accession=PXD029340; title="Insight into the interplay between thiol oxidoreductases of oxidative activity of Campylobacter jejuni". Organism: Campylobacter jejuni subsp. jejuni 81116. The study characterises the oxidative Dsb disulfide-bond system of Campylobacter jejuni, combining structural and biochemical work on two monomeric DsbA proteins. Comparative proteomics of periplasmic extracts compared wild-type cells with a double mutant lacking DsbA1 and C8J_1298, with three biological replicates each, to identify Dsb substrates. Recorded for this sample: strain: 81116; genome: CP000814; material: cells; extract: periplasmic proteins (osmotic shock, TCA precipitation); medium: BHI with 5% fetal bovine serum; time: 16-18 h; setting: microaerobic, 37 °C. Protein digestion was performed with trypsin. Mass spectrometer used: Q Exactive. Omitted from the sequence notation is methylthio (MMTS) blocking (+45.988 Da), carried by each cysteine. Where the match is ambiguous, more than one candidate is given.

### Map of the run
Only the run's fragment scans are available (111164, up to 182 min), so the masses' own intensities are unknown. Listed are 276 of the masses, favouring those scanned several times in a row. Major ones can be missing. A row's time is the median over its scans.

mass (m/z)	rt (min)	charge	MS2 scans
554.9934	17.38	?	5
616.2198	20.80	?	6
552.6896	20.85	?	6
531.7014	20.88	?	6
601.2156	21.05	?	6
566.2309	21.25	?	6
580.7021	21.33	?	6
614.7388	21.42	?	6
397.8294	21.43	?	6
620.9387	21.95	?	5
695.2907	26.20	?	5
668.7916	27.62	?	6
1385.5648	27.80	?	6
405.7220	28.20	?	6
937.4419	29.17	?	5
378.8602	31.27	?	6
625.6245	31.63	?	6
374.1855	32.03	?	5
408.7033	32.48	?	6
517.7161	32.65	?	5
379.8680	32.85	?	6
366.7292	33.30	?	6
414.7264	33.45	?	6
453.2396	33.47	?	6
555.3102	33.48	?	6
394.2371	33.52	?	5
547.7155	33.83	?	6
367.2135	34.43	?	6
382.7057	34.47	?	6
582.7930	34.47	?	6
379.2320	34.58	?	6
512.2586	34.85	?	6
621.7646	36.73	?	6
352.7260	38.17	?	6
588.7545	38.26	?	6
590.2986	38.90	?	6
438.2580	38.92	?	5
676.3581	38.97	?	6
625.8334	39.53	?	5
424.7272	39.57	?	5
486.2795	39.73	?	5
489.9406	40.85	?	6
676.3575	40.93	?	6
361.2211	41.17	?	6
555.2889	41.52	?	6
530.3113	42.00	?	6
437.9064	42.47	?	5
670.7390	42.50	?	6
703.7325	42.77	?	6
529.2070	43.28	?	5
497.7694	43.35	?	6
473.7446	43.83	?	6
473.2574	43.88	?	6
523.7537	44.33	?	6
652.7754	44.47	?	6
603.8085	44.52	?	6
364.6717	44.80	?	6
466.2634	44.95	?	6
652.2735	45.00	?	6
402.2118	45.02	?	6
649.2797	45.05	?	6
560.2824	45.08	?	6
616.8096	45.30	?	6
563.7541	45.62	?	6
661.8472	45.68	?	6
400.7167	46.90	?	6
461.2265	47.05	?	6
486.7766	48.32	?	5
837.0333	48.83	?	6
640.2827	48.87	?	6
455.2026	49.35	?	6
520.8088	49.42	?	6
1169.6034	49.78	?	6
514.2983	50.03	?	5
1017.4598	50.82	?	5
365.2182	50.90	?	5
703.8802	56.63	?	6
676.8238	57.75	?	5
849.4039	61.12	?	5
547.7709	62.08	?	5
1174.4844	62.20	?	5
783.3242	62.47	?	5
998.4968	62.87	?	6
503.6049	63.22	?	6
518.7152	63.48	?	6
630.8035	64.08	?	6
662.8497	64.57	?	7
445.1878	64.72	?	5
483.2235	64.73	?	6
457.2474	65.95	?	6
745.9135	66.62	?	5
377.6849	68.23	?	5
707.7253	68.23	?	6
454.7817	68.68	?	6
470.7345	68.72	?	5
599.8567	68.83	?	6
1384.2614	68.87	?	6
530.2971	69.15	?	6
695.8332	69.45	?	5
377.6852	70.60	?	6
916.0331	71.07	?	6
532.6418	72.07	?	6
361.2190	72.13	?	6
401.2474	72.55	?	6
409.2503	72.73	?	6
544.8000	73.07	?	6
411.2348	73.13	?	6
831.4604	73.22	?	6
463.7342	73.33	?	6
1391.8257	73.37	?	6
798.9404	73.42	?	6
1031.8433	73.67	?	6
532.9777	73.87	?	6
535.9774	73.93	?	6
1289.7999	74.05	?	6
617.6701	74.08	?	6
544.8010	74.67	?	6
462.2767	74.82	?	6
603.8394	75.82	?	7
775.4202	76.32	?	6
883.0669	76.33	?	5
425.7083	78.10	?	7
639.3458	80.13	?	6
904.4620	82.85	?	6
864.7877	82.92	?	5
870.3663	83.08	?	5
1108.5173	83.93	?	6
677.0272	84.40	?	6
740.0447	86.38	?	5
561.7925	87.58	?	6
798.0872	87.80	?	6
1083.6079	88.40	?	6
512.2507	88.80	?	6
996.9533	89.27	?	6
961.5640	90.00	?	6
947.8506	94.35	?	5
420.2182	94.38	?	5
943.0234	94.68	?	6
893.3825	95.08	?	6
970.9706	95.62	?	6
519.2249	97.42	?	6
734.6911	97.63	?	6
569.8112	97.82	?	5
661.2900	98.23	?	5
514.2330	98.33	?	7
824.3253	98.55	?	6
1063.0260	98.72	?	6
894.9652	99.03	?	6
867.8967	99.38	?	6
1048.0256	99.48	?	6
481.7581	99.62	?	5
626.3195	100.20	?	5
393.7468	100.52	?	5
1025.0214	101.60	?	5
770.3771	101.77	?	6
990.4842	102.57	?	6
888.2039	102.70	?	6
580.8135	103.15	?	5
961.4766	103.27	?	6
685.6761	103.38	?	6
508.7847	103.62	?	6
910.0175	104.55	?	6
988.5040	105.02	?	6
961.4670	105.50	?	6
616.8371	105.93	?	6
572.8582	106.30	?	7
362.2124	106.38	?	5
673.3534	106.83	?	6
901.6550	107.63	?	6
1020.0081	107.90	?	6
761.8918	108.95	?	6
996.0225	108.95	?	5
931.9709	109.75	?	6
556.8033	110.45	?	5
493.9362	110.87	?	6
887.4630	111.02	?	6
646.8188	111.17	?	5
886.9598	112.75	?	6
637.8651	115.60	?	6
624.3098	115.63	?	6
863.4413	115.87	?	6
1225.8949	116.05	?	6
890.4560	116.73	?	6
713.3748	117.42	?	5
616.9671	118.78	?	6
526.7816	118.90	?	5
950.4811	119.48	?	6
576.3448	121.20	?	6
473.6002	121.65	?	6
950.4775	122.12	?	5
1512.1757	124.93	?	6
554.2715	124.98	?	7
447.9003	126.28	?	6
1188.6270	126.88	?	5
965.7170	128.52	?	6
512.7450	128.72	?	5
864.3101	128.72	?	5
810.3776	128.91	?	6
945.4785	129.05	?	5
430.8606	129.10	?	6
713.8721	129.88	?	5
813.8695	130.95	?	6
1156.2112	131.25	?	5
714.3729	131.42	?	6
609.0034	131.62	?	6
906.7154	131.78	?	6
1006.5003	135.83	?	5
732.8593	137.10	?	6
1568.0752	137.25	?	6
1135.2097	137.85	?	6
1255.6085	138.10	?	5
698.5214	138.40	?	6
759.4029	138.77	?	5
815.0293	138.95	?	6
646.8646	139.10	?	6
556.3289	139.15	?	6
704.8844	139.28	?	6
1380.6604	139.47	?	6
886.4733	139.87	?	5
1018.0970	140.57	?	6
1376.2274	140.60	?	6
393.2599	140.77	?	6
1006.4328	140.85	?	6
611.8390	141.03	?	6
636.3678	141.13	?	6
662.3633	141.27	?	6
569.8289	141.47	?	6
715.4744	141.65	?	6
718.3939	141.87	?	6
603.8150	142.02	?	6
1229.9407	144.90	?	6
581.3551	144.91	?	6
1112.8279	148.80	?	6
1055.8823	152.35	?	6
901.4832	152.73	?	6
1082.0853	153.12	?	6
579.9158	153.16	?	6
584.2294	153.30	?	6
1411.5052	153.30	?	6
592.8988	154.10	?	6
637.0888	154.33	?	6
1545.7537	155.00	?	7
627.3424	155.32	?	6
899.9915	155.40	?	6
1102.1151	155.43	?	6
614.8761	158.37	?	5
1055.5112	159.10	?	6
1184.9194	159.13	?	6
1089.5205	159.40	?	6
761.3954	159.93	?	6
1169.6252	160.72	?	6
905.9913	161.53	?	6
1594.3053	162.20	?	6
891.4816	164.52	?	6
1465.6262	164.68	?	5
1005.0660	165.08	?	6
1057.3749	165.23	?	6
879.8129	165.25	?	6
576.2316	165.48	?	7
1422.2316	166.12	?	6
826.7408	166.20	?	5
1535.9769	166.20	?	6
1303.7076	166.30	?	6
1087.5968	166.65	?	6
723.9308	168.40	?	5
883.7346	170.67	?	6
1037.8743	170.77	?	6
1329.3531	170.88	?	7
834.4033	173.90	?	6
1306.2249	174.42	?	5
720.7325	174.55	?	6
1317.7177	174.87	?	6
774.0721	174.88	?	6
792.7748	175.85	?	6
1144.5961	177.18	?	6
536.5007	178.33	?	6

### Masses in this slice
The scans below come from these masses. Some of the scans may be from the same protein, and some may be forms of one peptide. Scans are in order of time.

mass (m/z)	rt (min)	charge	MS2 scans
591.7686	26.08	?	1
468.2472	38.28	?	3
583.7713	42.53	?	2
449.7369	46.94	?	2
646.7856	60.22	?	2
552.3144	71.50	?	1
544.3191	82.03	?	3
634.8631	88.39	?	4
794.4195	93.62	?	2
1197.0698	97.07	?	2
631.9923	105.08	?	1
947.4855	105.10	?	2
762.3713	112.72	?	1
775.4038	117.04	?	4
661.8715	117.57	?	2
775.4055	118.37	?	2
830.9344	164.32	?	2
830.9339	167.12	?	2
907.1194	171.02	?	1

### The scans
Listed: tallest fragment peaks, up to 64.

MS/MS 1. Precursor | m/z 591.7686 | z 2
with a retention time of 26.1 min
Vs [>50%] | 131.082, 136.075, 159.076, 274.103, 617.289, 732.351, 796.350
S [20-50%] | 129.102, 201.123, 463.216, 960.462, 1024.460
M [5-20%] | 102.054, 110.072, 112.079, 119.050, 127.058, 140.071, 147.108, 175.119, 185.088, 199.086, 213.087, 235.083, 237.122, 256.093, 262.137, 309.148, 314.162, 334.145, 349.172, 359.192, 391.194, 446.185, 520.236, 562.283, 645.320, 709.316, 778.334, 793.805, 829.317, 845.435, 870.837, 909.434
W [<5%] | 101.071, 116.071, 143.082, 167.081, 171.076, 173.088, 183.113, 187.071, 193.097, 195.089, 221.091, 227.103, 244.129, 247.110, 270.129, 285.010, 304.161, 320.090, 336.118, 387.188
Best hit: SADISM[+15.9949]VNSDK
How sure: confident
From: Isocitrate dehydrogenase [NADP] (BG735_05370, A0A5T0PZR7)
Matched peaks:
* 262.137 = y2+
* 349.172 = y3+
* 463.216 = y4+
* 562.283 = y5+
* 709.316 = y6+
* 796.350 = y7+
* 909.434 = y8+
* 1024.460 = y9+
* 159.076 = b2+
* 274.103 = b3+
* 387.188 = b4+
* 129.102 = y1-H2O+
* 244.129 = y2-H2O+
* 446.185 = y4-NH3+
* 645.320 = y6-CH4SO+
* 732.351 = y7-CH4SO+
* 778.334 = y7-H2O+
* 845.435 = y8-CH4SO+
* 960.462 = y9-CH4SO+
* 256.093 = b3-H2O+
* 131.082 = a2+
* 359.192 = a4+
* 183.113 = int(IS-H2O)
* 187.071 = int(AD)
* 201.123 = int(IS)
* 247.110 = int(M[+15.9949]V)
* 334.145 = int(SM[+15.9949]V)

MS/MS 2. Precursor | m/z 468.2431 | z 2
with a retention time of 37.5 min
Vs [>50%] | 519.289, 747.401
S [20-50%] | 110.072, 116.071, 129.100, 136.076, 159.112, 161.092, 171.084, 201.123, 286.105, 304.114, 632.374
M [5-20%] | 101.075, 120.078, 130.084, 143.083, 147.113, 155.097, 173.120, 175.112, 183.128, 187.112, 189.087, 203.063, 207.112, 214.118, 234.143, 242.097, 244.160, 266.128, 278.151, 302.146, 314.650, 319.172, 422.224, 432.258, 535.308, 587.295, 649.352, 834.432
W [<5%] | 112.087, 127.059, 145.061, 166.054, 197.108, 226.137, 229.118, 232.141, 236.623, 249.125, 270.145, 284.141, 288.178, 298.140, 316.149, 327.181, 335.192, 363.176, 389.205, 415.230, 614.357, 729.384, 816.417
Best hit: TSDISLSGR
How sure: confident
From: Isocitrate dehydrogenase [NADP] (BG735_05370, A0A5T0PZR7)
Matched peaks:
* 232.141 = y2+
* 319.172 = y3+
* 432.258 = y4+
* 519.289 = y5+
* 632.374 = y6+
* 747.401 = y7+
* 834.432 = y8+
* 189.087 = b2+
* 304.114 = b3+
* 302.146 = y3-NH3+
* 415.230 = y4-NH3+
* 614.357 = y6-H2O+
* 729.384 = y7-H2O+
* 816.417 = y8-H2O+
* 286.105 = b3-H2O+
* 161.092 = a2+
* 145.061 = int(SG)
* 201.123 = int(IS)
* 229.118 = int(DI)
* 298.140 = int(SDI-H2O)
* 316.149 = int(SDI)
* 112.087 = imm. R-NH3
Another precursor seems to contribute: SVVNISTSK, 2+, precursor 467.76. Ions: y1+ 147.113, y2+ 234.143, y3+ 335.192, y4+ 422.224, y5+ 535.308, y6+ 649.352

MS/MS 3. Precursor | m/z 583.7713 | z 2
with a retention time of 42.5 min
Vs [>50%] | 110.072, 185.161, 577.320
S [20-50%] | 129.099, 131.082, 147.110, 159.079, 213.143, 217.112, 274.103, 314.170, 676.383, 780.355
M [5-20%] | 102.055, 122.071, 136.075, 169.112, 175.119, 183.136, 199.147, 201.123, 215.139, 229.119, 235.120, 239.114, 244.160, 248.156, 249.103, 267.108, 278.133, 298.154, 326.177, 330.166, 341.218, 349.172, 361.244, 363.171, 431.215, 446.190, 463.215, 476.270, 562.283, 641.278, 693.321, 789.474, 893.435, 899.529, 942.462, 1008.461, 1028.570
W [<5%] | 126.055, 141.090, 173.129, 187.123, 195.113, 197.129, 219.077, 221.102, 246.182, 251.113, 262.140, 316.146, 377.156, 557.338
Against scan 1, the neutral mass is about 15.99 Da lighter. The peaks in common include that scan's b2+, b3+, y2+, y3+, y4+ and y5+. Shifted by that mass: that scan's y6+ to 693.321, y7+ to 780.355, y8+ to 893.435, y9+ to 1008.461.
Best hit: SADISMVNSDK
How sure: confident
From: Isocitrate dehydrogenase [NADP] (BG735_05370, A0A5T0PZR7)
Matched peaks:
* 147.110 = y1+
* 262.140 = y2+
* 349.172 = y3+
* 463.215 = y4+
* 562.283 = y5+
* 693.321 = y6+
* 780.355 = y7+
* 893.435 = y8+
* 1008.461 = y9+
* 159.079 = b2+
* 274.103 = b3+
* 446.190 = y4-NH3+
* 131.082 = a2+

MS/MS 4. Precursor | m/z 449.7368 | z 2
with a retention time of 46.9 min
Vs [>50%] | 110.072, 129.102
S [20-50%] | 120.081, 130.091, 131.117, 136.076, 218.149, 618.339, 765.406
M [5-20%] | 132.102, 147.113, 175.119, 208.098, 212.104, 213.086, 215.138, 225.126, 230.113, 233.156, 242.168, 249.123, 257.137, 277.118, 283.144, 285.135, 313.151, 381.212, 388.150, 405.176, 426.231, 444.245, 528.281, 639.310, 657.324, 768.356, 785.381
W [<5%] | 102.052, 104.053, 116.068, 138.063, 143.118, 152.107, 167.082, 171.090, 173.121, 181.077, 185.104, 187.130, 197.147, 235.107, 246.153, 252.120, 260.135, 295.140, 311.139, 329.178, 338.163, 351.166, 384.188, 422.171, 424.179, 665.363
Best hit: LQEFYAK
How sure: fairly confident
From: Isocitrate dehydrogenase [NADP] (BG735_05370, A0A5T0PZR7)
Matched peaks:
* 147.113 = y1+
* 218.149 = y2+
* 381.212 = y3+
* 528.281 = y4+
* 657.324 = y5+
* 785.381 = y6+
* 129.102 = y1-H2O+
* 639.310 = y5-H2O+
* 768.356 = y6-NH3+
* 384.188 = y6-H2O++
* 225.126 = b2-NH3+
* 405.176 = int(QEF)
* 120.081 = imm. F
* 136.076 = imm. Y

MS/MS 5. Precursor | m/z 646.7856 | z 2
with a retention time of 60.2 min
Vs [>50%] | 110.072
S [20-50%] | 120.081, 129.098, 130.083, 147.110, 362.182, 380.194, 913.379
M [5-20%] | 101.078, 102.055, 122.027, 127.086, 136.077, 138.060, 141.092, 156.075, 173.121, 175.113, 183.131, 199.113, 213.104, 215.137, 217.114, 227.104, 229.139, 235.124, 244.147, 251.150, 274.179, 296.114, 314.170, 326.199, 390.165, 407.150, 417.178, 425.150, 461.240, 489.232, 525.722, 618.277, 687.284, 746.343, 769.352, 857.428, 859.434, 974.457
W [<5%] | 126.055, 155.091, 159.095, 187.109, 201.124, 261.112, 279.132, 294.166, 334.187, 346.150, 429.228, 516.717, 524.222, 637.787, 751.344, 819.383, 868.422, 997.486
Best hit: EIHPEYVECK
How sure: confident
From: Large ribosomal subunit protein bL31 (rpmE, A8FJW4)
Matched peaks:
* 147.110 = y1+
* 296.114 = y2+
* 425.150 = y3+
* 524.222 = y4+
* 687.284 = y5+
* 913.379 = y7+
* 525.722 = y8++
* 380.194 = b3+
* 769.352 = b6+
* 868.422 = b7+
* 516.717 = y8-H2O++
* 362.182 = b3-H2O+
* 751.344 = b6-H2O+
* 102.055 = a1+
* 215.137 = a2+
* 637.787 = prec-H2O++
* 227.104 = int(PE)
* 251.150 = int(IH)
* 390.165 = int(PEY)
* 489.232 = int(PEYV)
* 618.277 = int(PEYVE)
* 110.072 = imm. H
* 136.077 = imm. Y

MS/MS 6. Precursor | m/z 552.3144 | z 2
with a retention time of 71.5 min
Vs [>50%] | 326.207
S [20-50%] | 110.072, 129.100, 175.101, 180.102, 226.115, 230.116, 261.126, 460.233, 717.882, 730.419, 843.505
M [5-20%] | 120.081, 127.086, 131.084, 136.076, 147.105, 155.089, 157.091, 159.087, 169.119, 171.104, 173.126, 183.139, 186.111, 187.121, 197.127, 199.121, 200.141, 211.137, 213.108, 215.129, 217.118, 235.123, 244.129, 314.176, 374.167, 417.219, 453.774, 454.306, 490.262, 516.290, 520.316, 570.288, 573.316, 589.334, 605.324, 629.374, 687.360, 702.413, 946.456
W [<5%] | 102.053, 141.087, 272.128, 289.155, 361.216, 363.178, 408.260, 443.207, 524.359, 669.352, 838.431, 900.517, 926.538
Best hit: IM[+15.9949]ITLVQNR
How sure: confident
From: Isocitrate dehydrogenase [NADP] (BG735_05370, A0A5T0PZR7)
Matched peaks:
* 417.219 = y3+
* 516.290 = y4+
* 629.374 = y5+
* 730.419 = y6+
* 843.505 = y7+
* 261.126 = b2+
* 926.538 = y8-CH4SO+
* 197.127 = b2-CH4SO+
* 520.316 = prec-CH4SO++

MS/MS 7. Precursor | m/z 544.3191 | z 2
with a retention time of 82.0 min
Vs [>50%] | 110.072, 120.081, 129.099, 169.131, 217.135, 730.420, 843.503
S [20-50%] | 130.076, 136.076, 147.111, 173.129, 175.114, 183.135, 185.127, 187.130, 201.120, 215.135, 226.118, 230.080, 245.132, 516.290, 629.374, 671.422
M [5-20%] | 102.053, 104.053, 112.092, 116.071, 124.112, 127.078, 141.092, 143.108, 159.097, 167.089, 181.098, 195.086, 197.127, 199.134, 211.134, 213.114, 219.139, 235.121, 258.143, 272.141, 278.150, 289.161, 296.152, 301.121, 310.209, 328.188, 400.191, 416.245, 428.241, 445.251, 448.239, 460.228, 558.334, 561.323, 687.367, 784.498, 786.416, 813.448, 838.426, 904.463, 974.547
Compared with scan 6, the neutral mass is about 15.99 Da lighter. Recurring here: scan 6's y4+, y5+, y6+ and y7+. Moved by the same mass: scan 6's b2+ to 245.132.
Best hit: IMITLVQNR
How sure: confident
From: Isocitrate dehydrogenase [NADP] (BG735_05370, A0A5T0PZR7)
Matched peaks:
* 289.161 = y2+
* 516.290 = y4+
* 629.374 = y5+
* 730.420 = y6+
* 843.503 = y7+
* 974.547 = y8+
* 245.132 = b2+
* 671.422 = b6+
* 400.191 = y3-NH3+
* 217.135 = a2+
* 104.053 = imm. M

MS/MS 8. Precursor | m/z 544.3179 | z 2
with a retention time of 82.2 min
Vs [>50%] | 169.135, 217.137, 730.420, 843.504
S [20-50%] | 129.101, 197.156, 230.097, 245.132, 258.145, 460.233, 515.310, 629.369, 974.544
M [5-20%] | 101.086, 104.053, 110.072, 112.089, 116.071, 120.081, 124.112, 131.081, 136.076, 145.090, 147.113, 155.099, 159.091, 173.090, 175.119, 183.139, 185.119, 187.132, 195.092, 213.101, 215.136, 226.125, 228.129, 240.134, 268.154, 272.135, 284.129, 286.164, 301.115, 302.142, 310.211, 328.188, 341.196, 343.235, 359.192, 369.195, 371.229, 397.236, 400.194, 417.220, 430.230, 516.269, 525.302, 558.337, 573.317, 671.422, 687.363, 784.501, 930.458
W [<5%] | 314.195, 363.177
The same precursor as scan 7 and at about the same time. Shared peaks include that scan's b2+, y5+, y6+, y7+ and y8+.
Best hit: IMITLVQNR
How sure: confident
From: Isocitrate dehydrogenase [NADP] (BG735_05370, A0A5T0PZR7)
Matched peaks:
* 175.119 = y1+
* 417.220 = y3+
* 629.369 = y5+
* 730.420 = y6+
* 843.504 = y7+
* 974.544 = y8+
* 245.132 = b2+
* 272.135 = y2-NH3+
* 400.194 = y3-NH3+
* 217.137 = a2+
* 104.053 = imm. M

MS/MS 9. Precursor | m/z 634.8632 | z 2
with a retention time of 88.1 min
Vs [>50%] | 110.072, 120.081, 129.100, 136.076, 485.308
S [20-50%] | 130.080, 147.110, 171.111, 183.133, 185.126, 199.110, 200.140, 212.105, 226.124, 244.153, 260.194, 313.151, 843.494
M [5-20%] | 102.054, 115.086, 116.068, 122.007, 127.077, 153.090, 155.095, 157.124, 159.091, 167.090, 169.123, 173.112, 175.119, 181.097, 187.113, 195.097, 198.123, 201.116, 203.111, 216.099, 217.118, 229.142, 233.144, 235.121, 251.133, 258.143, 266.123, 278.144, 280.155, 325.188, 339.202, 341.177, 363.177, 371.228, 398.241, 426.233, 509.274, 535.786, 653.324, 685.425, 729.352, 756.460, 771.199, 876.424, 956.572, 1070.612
Best hit: TPNISASIPQLK
How sure: confident
From: Isocitrate dehydrogenase [NADP] (BG735_05370, A0A5T0PZR7)
Matched peaks:
* 147.110 = y1+
* 260.194 = y2+
* 485.308 = y4+
* 685.425 = y6+
* 756.460 = y7+
* 843.494 = y8+
* 956.572 = y9+
* 1070.612 = y10+
* 199.110 = b2+
* 313.151 = b3+
* 426.233 = b4+
* 371.228 = y3-NH3+
* 181.097 = b2-H2O+
* 653.324 = b7-H2O+
* 171.111 = a2+
* 398.241 = a4+
* 325.188 = int(PNI)
* 339.202 = int(IPQ)

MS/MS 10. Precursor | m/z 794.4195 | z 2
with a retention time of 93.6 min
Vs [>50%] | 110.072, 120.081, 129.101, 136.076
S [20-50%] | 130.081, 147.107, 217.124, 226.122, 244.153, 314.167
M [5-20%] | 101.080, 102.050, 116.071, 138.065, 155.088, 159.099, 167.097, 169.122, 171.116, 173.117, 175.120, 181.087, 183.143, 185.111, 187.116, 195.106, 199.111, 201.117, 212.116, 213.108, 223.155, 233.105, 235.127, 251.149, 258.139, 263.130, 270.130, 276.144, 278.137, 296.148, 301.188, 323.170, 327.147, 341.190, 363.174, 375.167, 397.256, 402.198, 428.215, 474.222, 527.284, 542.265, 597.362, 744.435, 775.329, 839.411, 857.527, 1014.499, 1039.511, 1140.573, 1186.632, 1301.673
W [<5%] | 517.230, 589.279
Best hit: ASKDDDVLFSLHLK
How sure: confident
From: Isocitrate dehydrogenase [NADP] (BG735_05370, A0A5T0PZR7)
Matched peaks:
* 397.256 = y3+
* 597.362 = y5+
* 744.435 = y6+
* 857.527 = y7+
* 1186.632 = y10+
* 1301.673 = y11+
* 402.198 = b4+
* 517.230 = b5+
* 129.101 = y1-H2O+
* 110.072 = imm. H
* 120.081 = imm. F

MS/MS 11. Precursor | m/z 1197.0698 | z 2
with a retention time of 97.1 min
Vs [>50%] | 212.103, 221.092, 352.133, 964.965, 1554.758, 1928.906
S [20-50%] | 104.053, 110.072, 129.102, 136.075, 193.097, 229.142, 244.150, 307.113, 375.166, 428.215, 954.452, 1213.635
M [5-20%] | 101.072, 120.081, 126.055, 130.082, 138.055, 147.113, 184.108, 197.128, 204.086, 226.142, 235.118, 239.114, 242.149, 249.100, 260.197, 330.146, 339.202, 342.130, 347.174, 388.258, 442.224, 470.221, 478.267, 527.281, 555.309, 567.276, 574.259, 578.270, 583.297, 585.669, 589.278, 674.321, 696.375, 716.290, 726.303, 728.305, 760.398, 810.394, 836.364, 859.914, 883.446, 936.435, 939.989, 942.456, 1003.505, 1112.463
Best hit: GYMLPNYPDEPKNDEELQIK
How sure: fairly confident
From: Isocitrate dehydrogenase [NADP] (BG735_05370, A0A5T0PZR7)
Matched peaks:
* 147.113 = y1+
* 260.197 = y2+
* 388.258 = y3+
* 1213.635 = y10+
* 1554.758 = y13+
* 1928.906 = y16+
* 964.965 = y16++
* 221.092 = b2+
* 352.133 = b3+
* 936.435 = b8+
* 129.102 = y1-H2O+
* 193.097 = a2+
* 184.108 = int(PN-CO)
* 212.103 = int(PN)
* 242.149 = int(LQ)
* 342.130 = int(PDE)
* 375.166 = int(PNY)
* 470.221 = int(DEPK)
* 567.276 = int(PDEPK)
* 716.290 = int(PNYPDE)
* 101.072 = imm. Q
* 104.053 = imm. M
* 136.075 = imm. Y

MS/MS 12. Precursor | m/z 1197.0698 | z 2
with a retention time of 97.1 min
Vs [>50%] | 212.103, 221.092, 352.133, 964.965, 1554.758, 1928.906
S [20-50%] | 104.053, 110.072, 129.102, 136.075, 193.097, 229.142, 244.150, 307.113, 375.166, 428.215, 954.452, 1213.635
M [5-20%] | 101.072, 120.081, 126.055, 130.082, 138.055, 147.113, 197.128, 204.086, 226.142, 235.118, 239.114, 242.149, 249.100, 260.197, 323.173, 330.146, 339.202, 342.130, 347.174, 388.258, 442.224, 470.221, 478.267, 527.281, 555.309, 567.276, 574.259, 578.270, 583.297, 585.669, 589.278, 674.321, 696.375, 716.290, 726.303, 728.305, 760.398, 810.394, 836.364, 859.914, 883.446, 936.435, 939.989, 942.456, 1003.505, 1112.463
The same precursor as scan 11 and at about the same time. Recurring here: that scan's b8+, y1+, y2+, y3+, y10+, y13+, y16+ and y16++.
Best hit: GYMLPNYPDEPKNDEELQIK
How sure: fairly confident
From: Isocitrate dehydrogenase [NADP] (BG735_05370, A0A5T0PZR7)
Matched peaks:
* 147.113 = y1+
* 260.197 = y2+
* 388.258 = y3+
* 1213.635 = y10+
* 1554.758 = y13+
* 1928.906 = y16+
* 964.965 = y16++
* 221.092 = b2+
* 352.133 = b3+
* 936.435 = b8+
* 129.102 = y1-H2O+
* 193.097 = a2+
* 212.103 = int(PN)
* 242.149 = int(LQ)
* 342.130 = int(PDE)
* 375.166 = int(PNY)
* 470.221 = int(DEPK)
* 567.276 = int(PDEPK)
* 716.290 = int(PNYPDE)
* 101.072 = imm. Q
* 104.053 = imm. M
* 136.075 = imm. Y

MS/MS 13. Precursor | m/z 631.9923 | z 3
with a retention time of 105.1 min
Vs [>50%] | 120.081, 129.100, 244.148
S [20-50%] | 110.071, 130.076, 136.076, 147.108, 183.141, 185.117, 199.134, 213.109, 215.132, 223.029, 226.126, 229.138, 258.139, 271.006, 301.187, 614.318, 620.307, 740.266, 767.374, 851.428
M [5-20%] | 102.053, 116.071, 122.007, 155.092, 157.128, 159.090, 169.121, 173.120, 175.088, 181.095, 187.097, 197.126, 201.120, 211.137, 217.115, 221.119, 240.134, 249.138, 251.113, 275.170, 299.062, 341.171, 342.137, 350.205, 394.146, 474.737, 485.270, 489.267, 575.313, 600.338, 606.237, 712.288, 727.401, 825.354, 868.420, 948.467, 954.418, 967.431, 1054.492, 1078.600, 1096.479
Best hit: LEKNEILDATFMDVQK
How sure: confident
From: Isocitrate dehydrogenase [NADP] (BG735_05370, A0A5T0PZR7)
Matched peaks:
* 275.170 = y2+
* 489.267 = y4+
* 620.307 = y5+
* 767.374 = y6+
* 868.420 = y7+
* 1054.492 = y9+
* 485.270 = b4+
* 614.318 = b5+
* 727.401 = b6+
* 129.100 = y1-H2O+
* 102.053 = imm. E
* 120.081 = imm. F
Another precursor seems to contribute: CCAADDKEACFAVEGPK, 3+, precursor 632.24. Ions: y3+ 301.187, y6+ 600.338, y9+ 967.431, y10+ 1096.479

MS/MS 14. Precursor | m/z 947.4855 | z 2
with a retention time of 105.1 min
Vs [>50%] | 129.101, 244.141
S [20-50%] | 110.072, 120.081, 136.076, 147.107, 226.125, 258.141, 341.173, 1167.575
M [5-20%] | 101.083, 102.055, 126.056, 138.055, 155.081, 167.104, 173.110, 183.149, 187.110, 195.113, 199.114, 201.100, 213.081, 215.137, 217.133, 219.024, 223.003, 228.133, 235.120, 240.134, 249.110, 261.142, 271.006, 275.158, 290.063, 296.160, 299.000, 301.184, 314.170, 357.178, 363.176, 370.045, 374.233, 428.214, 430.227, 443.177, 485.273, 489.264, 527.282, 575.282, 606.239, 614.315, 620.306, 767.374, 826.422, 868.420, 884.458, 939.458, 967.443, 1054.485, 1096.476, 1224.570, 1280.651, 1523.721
Same neutral mass as scan 13, at another charge and at about the same time. Recurring here: that scan's b4+, b5+, y4+, y5+, y6+, y7+ and y9+.
Best hit: LEKNEILDATFMDVQK
How sure: confident
From: Isocitrate dehydrogenase [NADP] (BG735_05370, A0A5T0PZR7)
Matched peaks:
* 374.233 = y3+
* 489.264 = y4+
* 620.306 = y5+
* 767.374 = y6+
* 868.420 = y7+
* 939.458 = y8+
* 1054.485 = y9+
* 1167.575 = y10+
* 1280.651 = y11+
* 1523.721 = y13+
* 826.422 = y14++
* 485.273 = b4+
* 614.315 = b5+
* 129.101 = y1-H2O+
* 258.141 = y2-NH3+
* 575.282 = y10-H2O++
* 215.137 = a2+
* 357.178 = int(NEI)
* 102.055 = imm. E
* 120.081 = imm. F

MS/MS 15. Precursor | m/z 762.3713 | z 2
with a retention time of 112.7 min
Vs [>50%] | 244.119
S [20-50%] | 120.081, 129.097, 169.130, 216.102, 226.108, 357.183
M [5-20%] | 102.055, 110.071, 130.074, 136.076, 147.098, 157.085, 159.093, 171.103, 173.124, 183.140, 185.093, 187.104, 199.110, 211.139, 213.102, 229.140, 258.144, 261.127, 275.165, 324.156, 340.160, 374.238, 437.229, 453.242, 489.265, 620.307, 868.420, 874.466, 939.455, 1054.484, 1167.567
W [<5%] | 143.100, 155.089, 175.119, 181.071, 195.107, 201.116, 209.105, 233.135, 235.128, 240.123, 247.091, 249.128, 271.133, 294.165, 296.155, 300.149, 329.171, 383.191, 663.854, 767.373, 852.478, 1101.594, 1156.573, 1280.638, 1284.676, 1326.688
Against scan 13, the neutral mass is about 370.23 Da lighter. Recurring here: that scan's y4+, y5+, y6+, y7+ and y9+.
Best hit: NEILDATFMDVQK
How sure: confident
From: Isocitrate dehydrogenase [NADP] (BG735_05370, A0A5T0PZR7)
Matched peaks:
* 374.238 = y3+
* 489.265 = y4+
* 620.307 = y5+
* 767.373 = y6+
* 868.420 = y7+
* 939.455 = y8+
* 1054.484 = y9+
* 1167.567 = y10+
* 258.144 = y2-NH3+
* 102.055 = imm. E
* 120.081 = imm. F

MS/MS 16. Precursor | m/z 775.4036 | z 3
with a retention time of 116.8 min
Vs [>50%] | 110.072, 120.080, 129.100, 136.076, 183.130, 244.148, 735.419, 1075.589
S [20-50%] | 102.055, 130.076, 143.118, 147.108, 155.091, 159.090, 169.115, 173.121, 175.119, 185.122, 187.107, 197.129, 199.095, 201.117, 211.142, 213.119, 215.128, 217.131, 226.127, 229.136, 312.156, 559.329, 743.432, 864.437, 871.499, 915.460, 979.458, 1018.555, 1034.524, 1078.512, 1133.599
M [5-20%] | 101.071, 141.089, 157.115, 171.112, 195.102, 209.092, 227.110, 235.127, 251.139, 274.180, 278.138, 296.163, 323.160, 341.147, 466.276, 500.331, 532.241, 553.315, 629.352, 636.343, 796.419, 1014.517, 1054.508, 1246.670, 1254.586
Best hit: GITNLHVPSDVIVDASM[+15.9949]PAMLK
How sure: fairly confident
From: Isocitrate dehydrogenase [NADP] (BG735_05370, A0A5T0PZR7)
Matched peaks:
* 559.329 = y5+
* 864.437 = y8+
* 979.458 = y9+
* 1078.512 = y10+
* 171.112 = b2+
* 636.343 = b6+
* 735.419 = b7+
* 1034.524 = b10+
* 1133.599 = b11+
* 1246.670 = b12+
* 915.460 = y9-CH4SO+
* 143.118 = a2+
* 110.072 = imm. H

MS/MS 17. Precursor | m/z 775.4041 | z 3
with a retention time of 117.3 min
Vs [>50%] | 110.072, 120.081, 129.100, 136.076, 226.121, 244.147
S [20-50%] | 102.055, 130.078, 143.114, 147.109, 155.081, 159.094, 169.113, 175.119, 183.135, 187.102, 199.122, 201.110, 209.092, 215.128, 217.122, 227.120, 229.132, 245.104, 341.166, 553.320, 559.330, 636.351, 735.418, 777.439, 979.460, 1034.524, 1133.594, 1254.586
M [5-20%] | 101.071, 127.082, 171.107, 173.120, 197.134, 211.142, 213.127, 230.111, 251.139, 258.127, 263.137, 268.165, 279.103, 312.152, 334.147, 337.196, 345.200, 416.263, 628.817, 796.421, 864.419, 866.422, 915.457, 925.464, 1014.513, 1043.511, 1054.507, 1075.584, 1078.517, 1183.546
The same precursor as scan 16. Recurring here: that scan's b6+, b7+, b10+, b11+, y5+, y8+, y9+ and y10+.
Best hit: GITNLHVPSDVIVDASM[+15.9949]PAMLK
How sure: fairly confident
From: Isocitrate dehydrogenase [NADP] (BG735_05370, A0A5T0PZR7)
Matched peaks:
* 559.330 = y5+
* 864.419 = y8+
* 979.460 = y9+
* 1078.517 = y10+
* 636.351 = b6+
* 735.418 = b7+
* 1034.524 = b10+
* 1133.594 = b11+
* 915.457 = y9-CH4SO+
* 110.072 = imm. H
Another precursor seems to contribute: NKYDLFADVAEEEGWHAVAR, 3+, precursor 774.04. Ions: y1+ 175.119, y4+ 416.263, y5+ 553.320, y7+ 796.421, y8+ 925.464, y9+ 1054.507, y10+ 1183.546, y11+ 1254.586

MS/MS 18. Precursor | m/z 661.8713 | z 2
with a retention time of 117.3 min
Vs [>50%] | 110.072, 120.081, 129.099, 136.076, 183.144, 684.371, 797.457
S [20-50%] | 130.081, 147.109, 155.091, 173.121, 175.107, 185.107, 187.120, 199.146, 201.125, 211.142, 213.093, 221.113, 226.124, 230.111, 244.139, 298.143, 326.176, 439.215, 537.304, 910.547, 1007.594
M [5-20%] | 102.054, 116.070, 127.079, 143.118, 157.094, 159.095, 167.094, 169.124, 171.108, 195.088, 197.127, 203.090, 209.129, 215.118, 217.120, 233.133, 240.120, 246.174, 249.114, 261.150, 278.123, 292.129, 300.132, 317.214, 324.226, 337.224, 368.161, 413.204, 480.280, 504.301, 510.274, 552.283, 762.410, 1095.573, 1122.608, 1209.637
Best hit: ISDPILFGYAVK
How sure: confident
From: a variant or close relative of Isocitrate dehydrogenase [NADP] (BG735_05370, A0A5T0PZR7)
Matched peaks:
* 317.214 = y3+
* 480.280 = y4+
* 537.304 = y5+
* 684.371 = y6+
* 797.457 = y7+
* 910.547 = y8+
* 1007.594 = y9+
* 504.301 = y9++
* 1122.608 = y10+
* 1209.637 = y11+
* 201.125 = b2+
* 413.204 = b4+
* 298.143 = b3-H2O+
* 292.129 = int(GYA)
* 324.226 = int(PIL)
* 368.161 = int(FGY)
* 120.081 = imm. F
* 136.076 = imm. Y

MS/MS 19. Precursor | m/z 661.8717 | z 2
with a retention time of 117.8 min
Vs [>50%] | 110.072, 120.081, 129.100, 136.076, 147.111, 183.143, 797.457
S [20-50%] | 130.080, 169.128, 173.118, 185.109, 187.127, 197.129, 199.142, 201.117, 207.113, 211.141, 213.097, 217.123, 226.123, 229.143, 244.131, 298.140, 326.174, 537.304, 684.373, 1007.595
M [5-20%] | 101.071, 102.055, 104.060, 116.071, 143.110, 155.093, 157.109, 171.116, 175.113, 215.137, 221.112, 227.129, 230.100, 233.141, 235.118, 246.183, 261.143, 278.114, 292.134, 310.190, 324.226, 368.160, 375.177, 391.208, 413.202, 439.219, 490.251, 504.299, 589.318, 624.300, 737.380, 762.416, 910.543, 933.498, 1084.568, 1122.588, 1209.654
The same precursor as scan 18. Recurring here: that scan's b4+, y5+, y6+, y7+, y8+, y9+, y9++ and y11+.
Best hit: ISDPILFGYAVK
How sure: confident
From: a variant or close relative of Isocitrate dehydrogenase [NADP] (BG735_05370, A0A5T0PZR7)
Matched peaks:
* 147.111 = y1+
* 246.183 = y2+
* 537.304 = y5+
* 684.373 = y6+
* 797.457 = y7+
* 910.543 = y8+
* 1007.595 = y9+
* 504.299 = y9++
* 1209.654 = y11+
* 413.202 = b4+
* 298.140 = b3-H2O+
* 326.174 = int(DPI)
* 368.160 = int(FGY)
* 120.081 = imm. F
* 136.076 = imm. Y

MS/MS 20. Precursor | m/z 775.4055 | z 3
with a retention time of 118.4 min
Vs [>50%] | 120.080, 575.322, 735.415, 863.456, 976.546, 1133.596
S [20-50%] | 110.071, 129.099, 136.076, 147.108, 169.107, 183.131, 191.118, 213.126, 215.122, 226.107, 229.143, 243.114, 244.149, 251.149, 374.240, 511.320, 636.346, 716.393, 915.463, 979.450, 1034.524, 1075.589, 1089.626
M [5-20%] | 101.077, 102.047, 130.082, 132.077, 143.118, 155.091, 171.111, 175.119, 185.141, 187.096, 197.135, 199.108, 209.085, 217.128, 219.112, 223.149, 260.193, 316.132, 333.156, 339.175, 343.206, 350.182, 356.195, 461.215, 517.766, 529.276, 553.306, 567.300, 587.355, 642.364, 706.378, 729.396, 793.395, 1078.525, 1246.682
The same precursor as scan 17. A modification may sit on another residue here, which would move the fragments between the two sites. The peaks in common include scan 17's b6+, b7+, b10+, b11+, y9+ and y10+.
Best hit: GITNLHVPSDVIVDASMPAM[+15.9949]LK
How sure: fairly confident
From: Isocitrate dehydrogenase [NADP] (BG735_05370, A0A5T0PZR7)
Matched peaks:
* 260.193 = y2+
* 575.322 = y5+
* 793.395 = y7+
* 979.450 = y9+
* 1078.525 = y10+
* 171.111 = b2+
* 636.346 = b6+
* 735.415 = b7+
* 1034.524 = b10+
* 517.766 = b10++
* 1133.596 = b11+
* 567.300 = b11++
* 1246.682 = b12+
* 511.320 = y5-CH4SO+
* 642.364 = y6-CH4SO+
* 729.396 = y7-CH4SO+
* 915.463 = b18-NH3++
* 143.118 = a2+
* 316.132 = int(SMP)
* 110.071 = imm. H

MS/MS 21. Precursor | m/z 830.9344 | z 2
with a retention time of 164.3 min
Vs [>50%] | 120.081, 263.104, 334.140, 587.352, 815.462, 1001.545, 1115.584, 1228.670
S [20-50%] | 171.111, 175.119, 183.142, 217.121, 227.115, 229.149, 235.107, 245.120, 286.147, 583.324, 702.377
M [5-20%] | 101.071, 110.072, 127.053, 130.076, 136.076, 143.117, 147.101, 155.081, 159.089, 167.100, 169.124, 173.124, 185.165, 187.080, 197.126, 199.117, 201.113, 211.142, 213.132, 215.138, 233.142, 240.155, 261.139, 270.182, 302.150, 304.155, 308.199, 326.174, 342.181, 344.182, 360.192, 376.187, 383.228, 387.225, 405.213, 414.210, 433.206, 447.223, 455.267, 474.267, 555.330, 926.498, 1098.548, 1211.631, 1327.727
Best hit: FDAVLNWIDLGIER
How sure: confident
From: Isocitrate dehydrogenase [NADP] (BG735_05370, A0A5T0PZR7)
Matched peaks:
* 175.119 = y1+
* 474.267 = y4+
* 587.352 = y5+
* 702.377 = y6+
* 815.462 = y7+
* 1001.545 = y8+
* 1115.584 = y9+
* 1228.670 = y10+
* 1327.727 = y11+
* 263.104 = b2+
* 334.140 = b3+
* 433.206 = b4+
* 1098.548 = y9-NH3+
* 1211.631 = y10-NH3+
* 235.107 = a2+
* 405.213 = a4+
* 414.210 = int(LNW)
* 120.081 = imm. F

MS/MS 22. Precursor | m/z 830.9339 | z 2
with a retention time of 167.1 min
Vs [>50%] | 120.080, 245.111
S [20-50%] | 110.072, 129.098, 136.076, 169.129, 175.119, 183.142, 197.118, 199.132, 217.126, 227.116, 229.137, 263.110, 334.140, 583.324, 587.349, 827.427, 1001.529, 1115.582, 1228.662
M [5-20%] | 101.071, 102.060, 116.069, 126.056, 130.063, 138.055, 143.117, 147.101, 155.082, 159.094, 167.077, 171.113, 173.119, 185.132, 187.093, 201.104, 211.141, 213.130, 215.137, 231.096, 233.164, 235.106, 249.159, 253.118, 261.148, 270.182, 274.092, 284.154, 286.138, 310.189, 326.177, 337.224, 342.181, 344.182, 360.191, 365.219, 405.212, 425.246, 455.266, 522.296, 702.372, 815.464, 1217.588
Same precursor as scan 21, but 3 min later. The peaks in common include scan 21's b3+, y1+, y5+, y6+, y7+, y8+, y9+ and y10+.
Best hit: FDAVLNWIDLGIER
How sure: confident
From: Isocitrate dehydrogenase [NADP] (BG735_05370, A0A5T0PZR7)
Matched peaks:
* 175.119 = y1+
* 587.349 = y5+
* 702.372 = y6+
* 815.464 = y7+
* 1001.529 = y8+
* 1115.582 = y9+
* 1228.662 = y10+
* 334.140 = b3+
* 235.106 = a2+
* 286.138 = int(DAV)
* 120.080 = imm. F
* 159.094 = imm. W

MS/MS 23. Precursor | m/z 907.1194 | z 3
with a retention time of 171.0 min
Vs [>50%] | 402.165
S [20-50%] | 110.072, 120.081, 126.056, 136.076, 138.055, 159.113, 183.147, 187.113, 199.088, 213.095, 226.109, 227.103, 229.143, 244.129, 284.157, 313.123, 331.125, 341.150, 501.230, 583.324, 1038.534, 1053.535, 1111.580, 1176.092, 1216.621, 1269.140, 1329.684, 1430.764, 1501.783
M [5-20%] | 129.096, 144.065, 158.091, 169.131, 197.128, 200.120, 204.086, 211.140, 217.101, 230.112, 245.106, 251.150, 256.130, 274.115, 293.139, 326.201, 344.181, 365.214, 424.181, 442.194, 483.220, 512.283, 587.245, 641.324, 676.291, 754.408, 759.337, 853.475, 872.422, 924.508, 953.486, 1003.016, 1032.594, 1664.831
Best hit: DTNAVIPDQTYATIYEAVIEDLHK
How sure: confident
From: Isocitrate dehydrogenase [NADP] (BG735_05370, A0A5T0PZR7)
Matched peaks:
* 512.283 = y4+
* 641.324 = y5+
* 754.408 = y6+
* 853.475 = y7+
* 924.508 = y8+
* 1216.621 = y10+
* 1329.684 = y11+
* 1430.764 = y12+
* 1501.783 = y13+
* 1664.831 = y14+
* 1053.535 = y18++
* 331.125 = b3+
* 402.165 = b4+
* 501.230 = b5+
* 483.220 = b5-H2O+
* 442.194 = int(PDQT)
* 676.291 = int(PDQTYA)
* 110.072 = imm. H
* 136.076 = imm. Y

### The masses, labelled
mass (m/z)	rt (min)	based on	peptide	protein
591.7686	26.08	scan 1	SADISM[+15.9949]VNSDK	Isocitrate dehydrogenase [NADP] (A0A5T0PZR7)
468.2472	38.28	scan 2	TSDISLSGR	Isocitrate dehydrogenase [NADP] (A0A5T0PZR7)
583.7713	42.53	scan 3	SADISMVNSDK	Isocitrate dehydrogenase [NADP] (A0A5T0PZR7)
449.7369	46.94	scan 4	LQEFYAK	Isocitrate dehydrogenase [NADP] (A0A5T0PZR7)
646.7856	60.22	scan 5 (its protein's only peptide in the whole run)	EIHPEYVECK	rpmE (rests on one peptide)
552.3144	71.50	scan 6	IM[+15.9949]ITLVQNR	Isocitrate dehydrogenase [NADP] (A0A5T0PZR7)
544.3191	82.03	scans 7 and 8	IMITLVQNR	Isocitrate dehydrogenase [NADP] (A0A5T0PZR7)
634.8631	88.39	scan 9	TPNISASIPQLK	Isocitrate dehydrogenase [NADP] (A0A5T0PZR7)
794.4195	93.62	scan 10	ASKDDDVLFSLHLK	Isocitrate dehydrogenase [NADP] (A0A5T0PZR7)
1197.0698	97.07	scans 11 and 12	GYMLPNYPDEPKNDEELQIK	Isocitrate dehydrogenase [NADP] (A0A5T0PZR7)
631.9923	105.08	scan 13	LEKNEILDATFMDVQK	Isocitrate dehydrogenase [NADP] (A0A5T0PZR7)
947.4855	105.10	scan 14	LEKNEILDATFMDVQK	Isocitrate dehydrogenase [NADP] (A0A5T0PZR7)
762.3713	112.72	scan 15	NEILDATFMDVQK	Isocitrate dehydrogenase [NADP] (A0A5T0PZR7)
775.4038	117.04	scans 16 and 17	GITNLHVPSDVIVDASM[+15.9949]PAMLK	Isocitrate dehydrogenase [NADP] (A0A5T0PZR7)
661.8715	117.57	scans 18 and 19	ISDPILFGYAVK	a variant or close relative of Isocitrate dehydrogenase [NADP] (A0A5T0PZR7)
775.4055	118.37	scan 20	GITNLHVPSDVIVDASMPAM[+15.9949]LK	Isocitrate dehydrogenase [NADP] (A0A5T0PZR7)
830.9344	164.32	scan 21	FDAVLNWIDLGIER	Isocitrate dehydrogenase [NADP] (A0A5T0PZR7)
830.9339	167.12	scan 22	FDAVLNWIDLGIER	Isocitrate dehydrogenase [NADP] (A0A5T0PZR7)
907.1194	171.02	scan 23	DTNAVIPDQTYATIYEAVIEDLHK	Isocitrate dehydrogenase [NADP] (A0A5T0PZR7)

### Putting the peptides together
- Scans 1, 2, 3, 4, 6, 7, 8, 9, 10, 11, 12, 13, 14, 15, 16, 17, 18, 19, 20, 21, 22 and 23: 13 peptides of Isocitrate dehydrogenase [NADP] (BG735_05370, A0A5T0PZR7) or of its close relatives.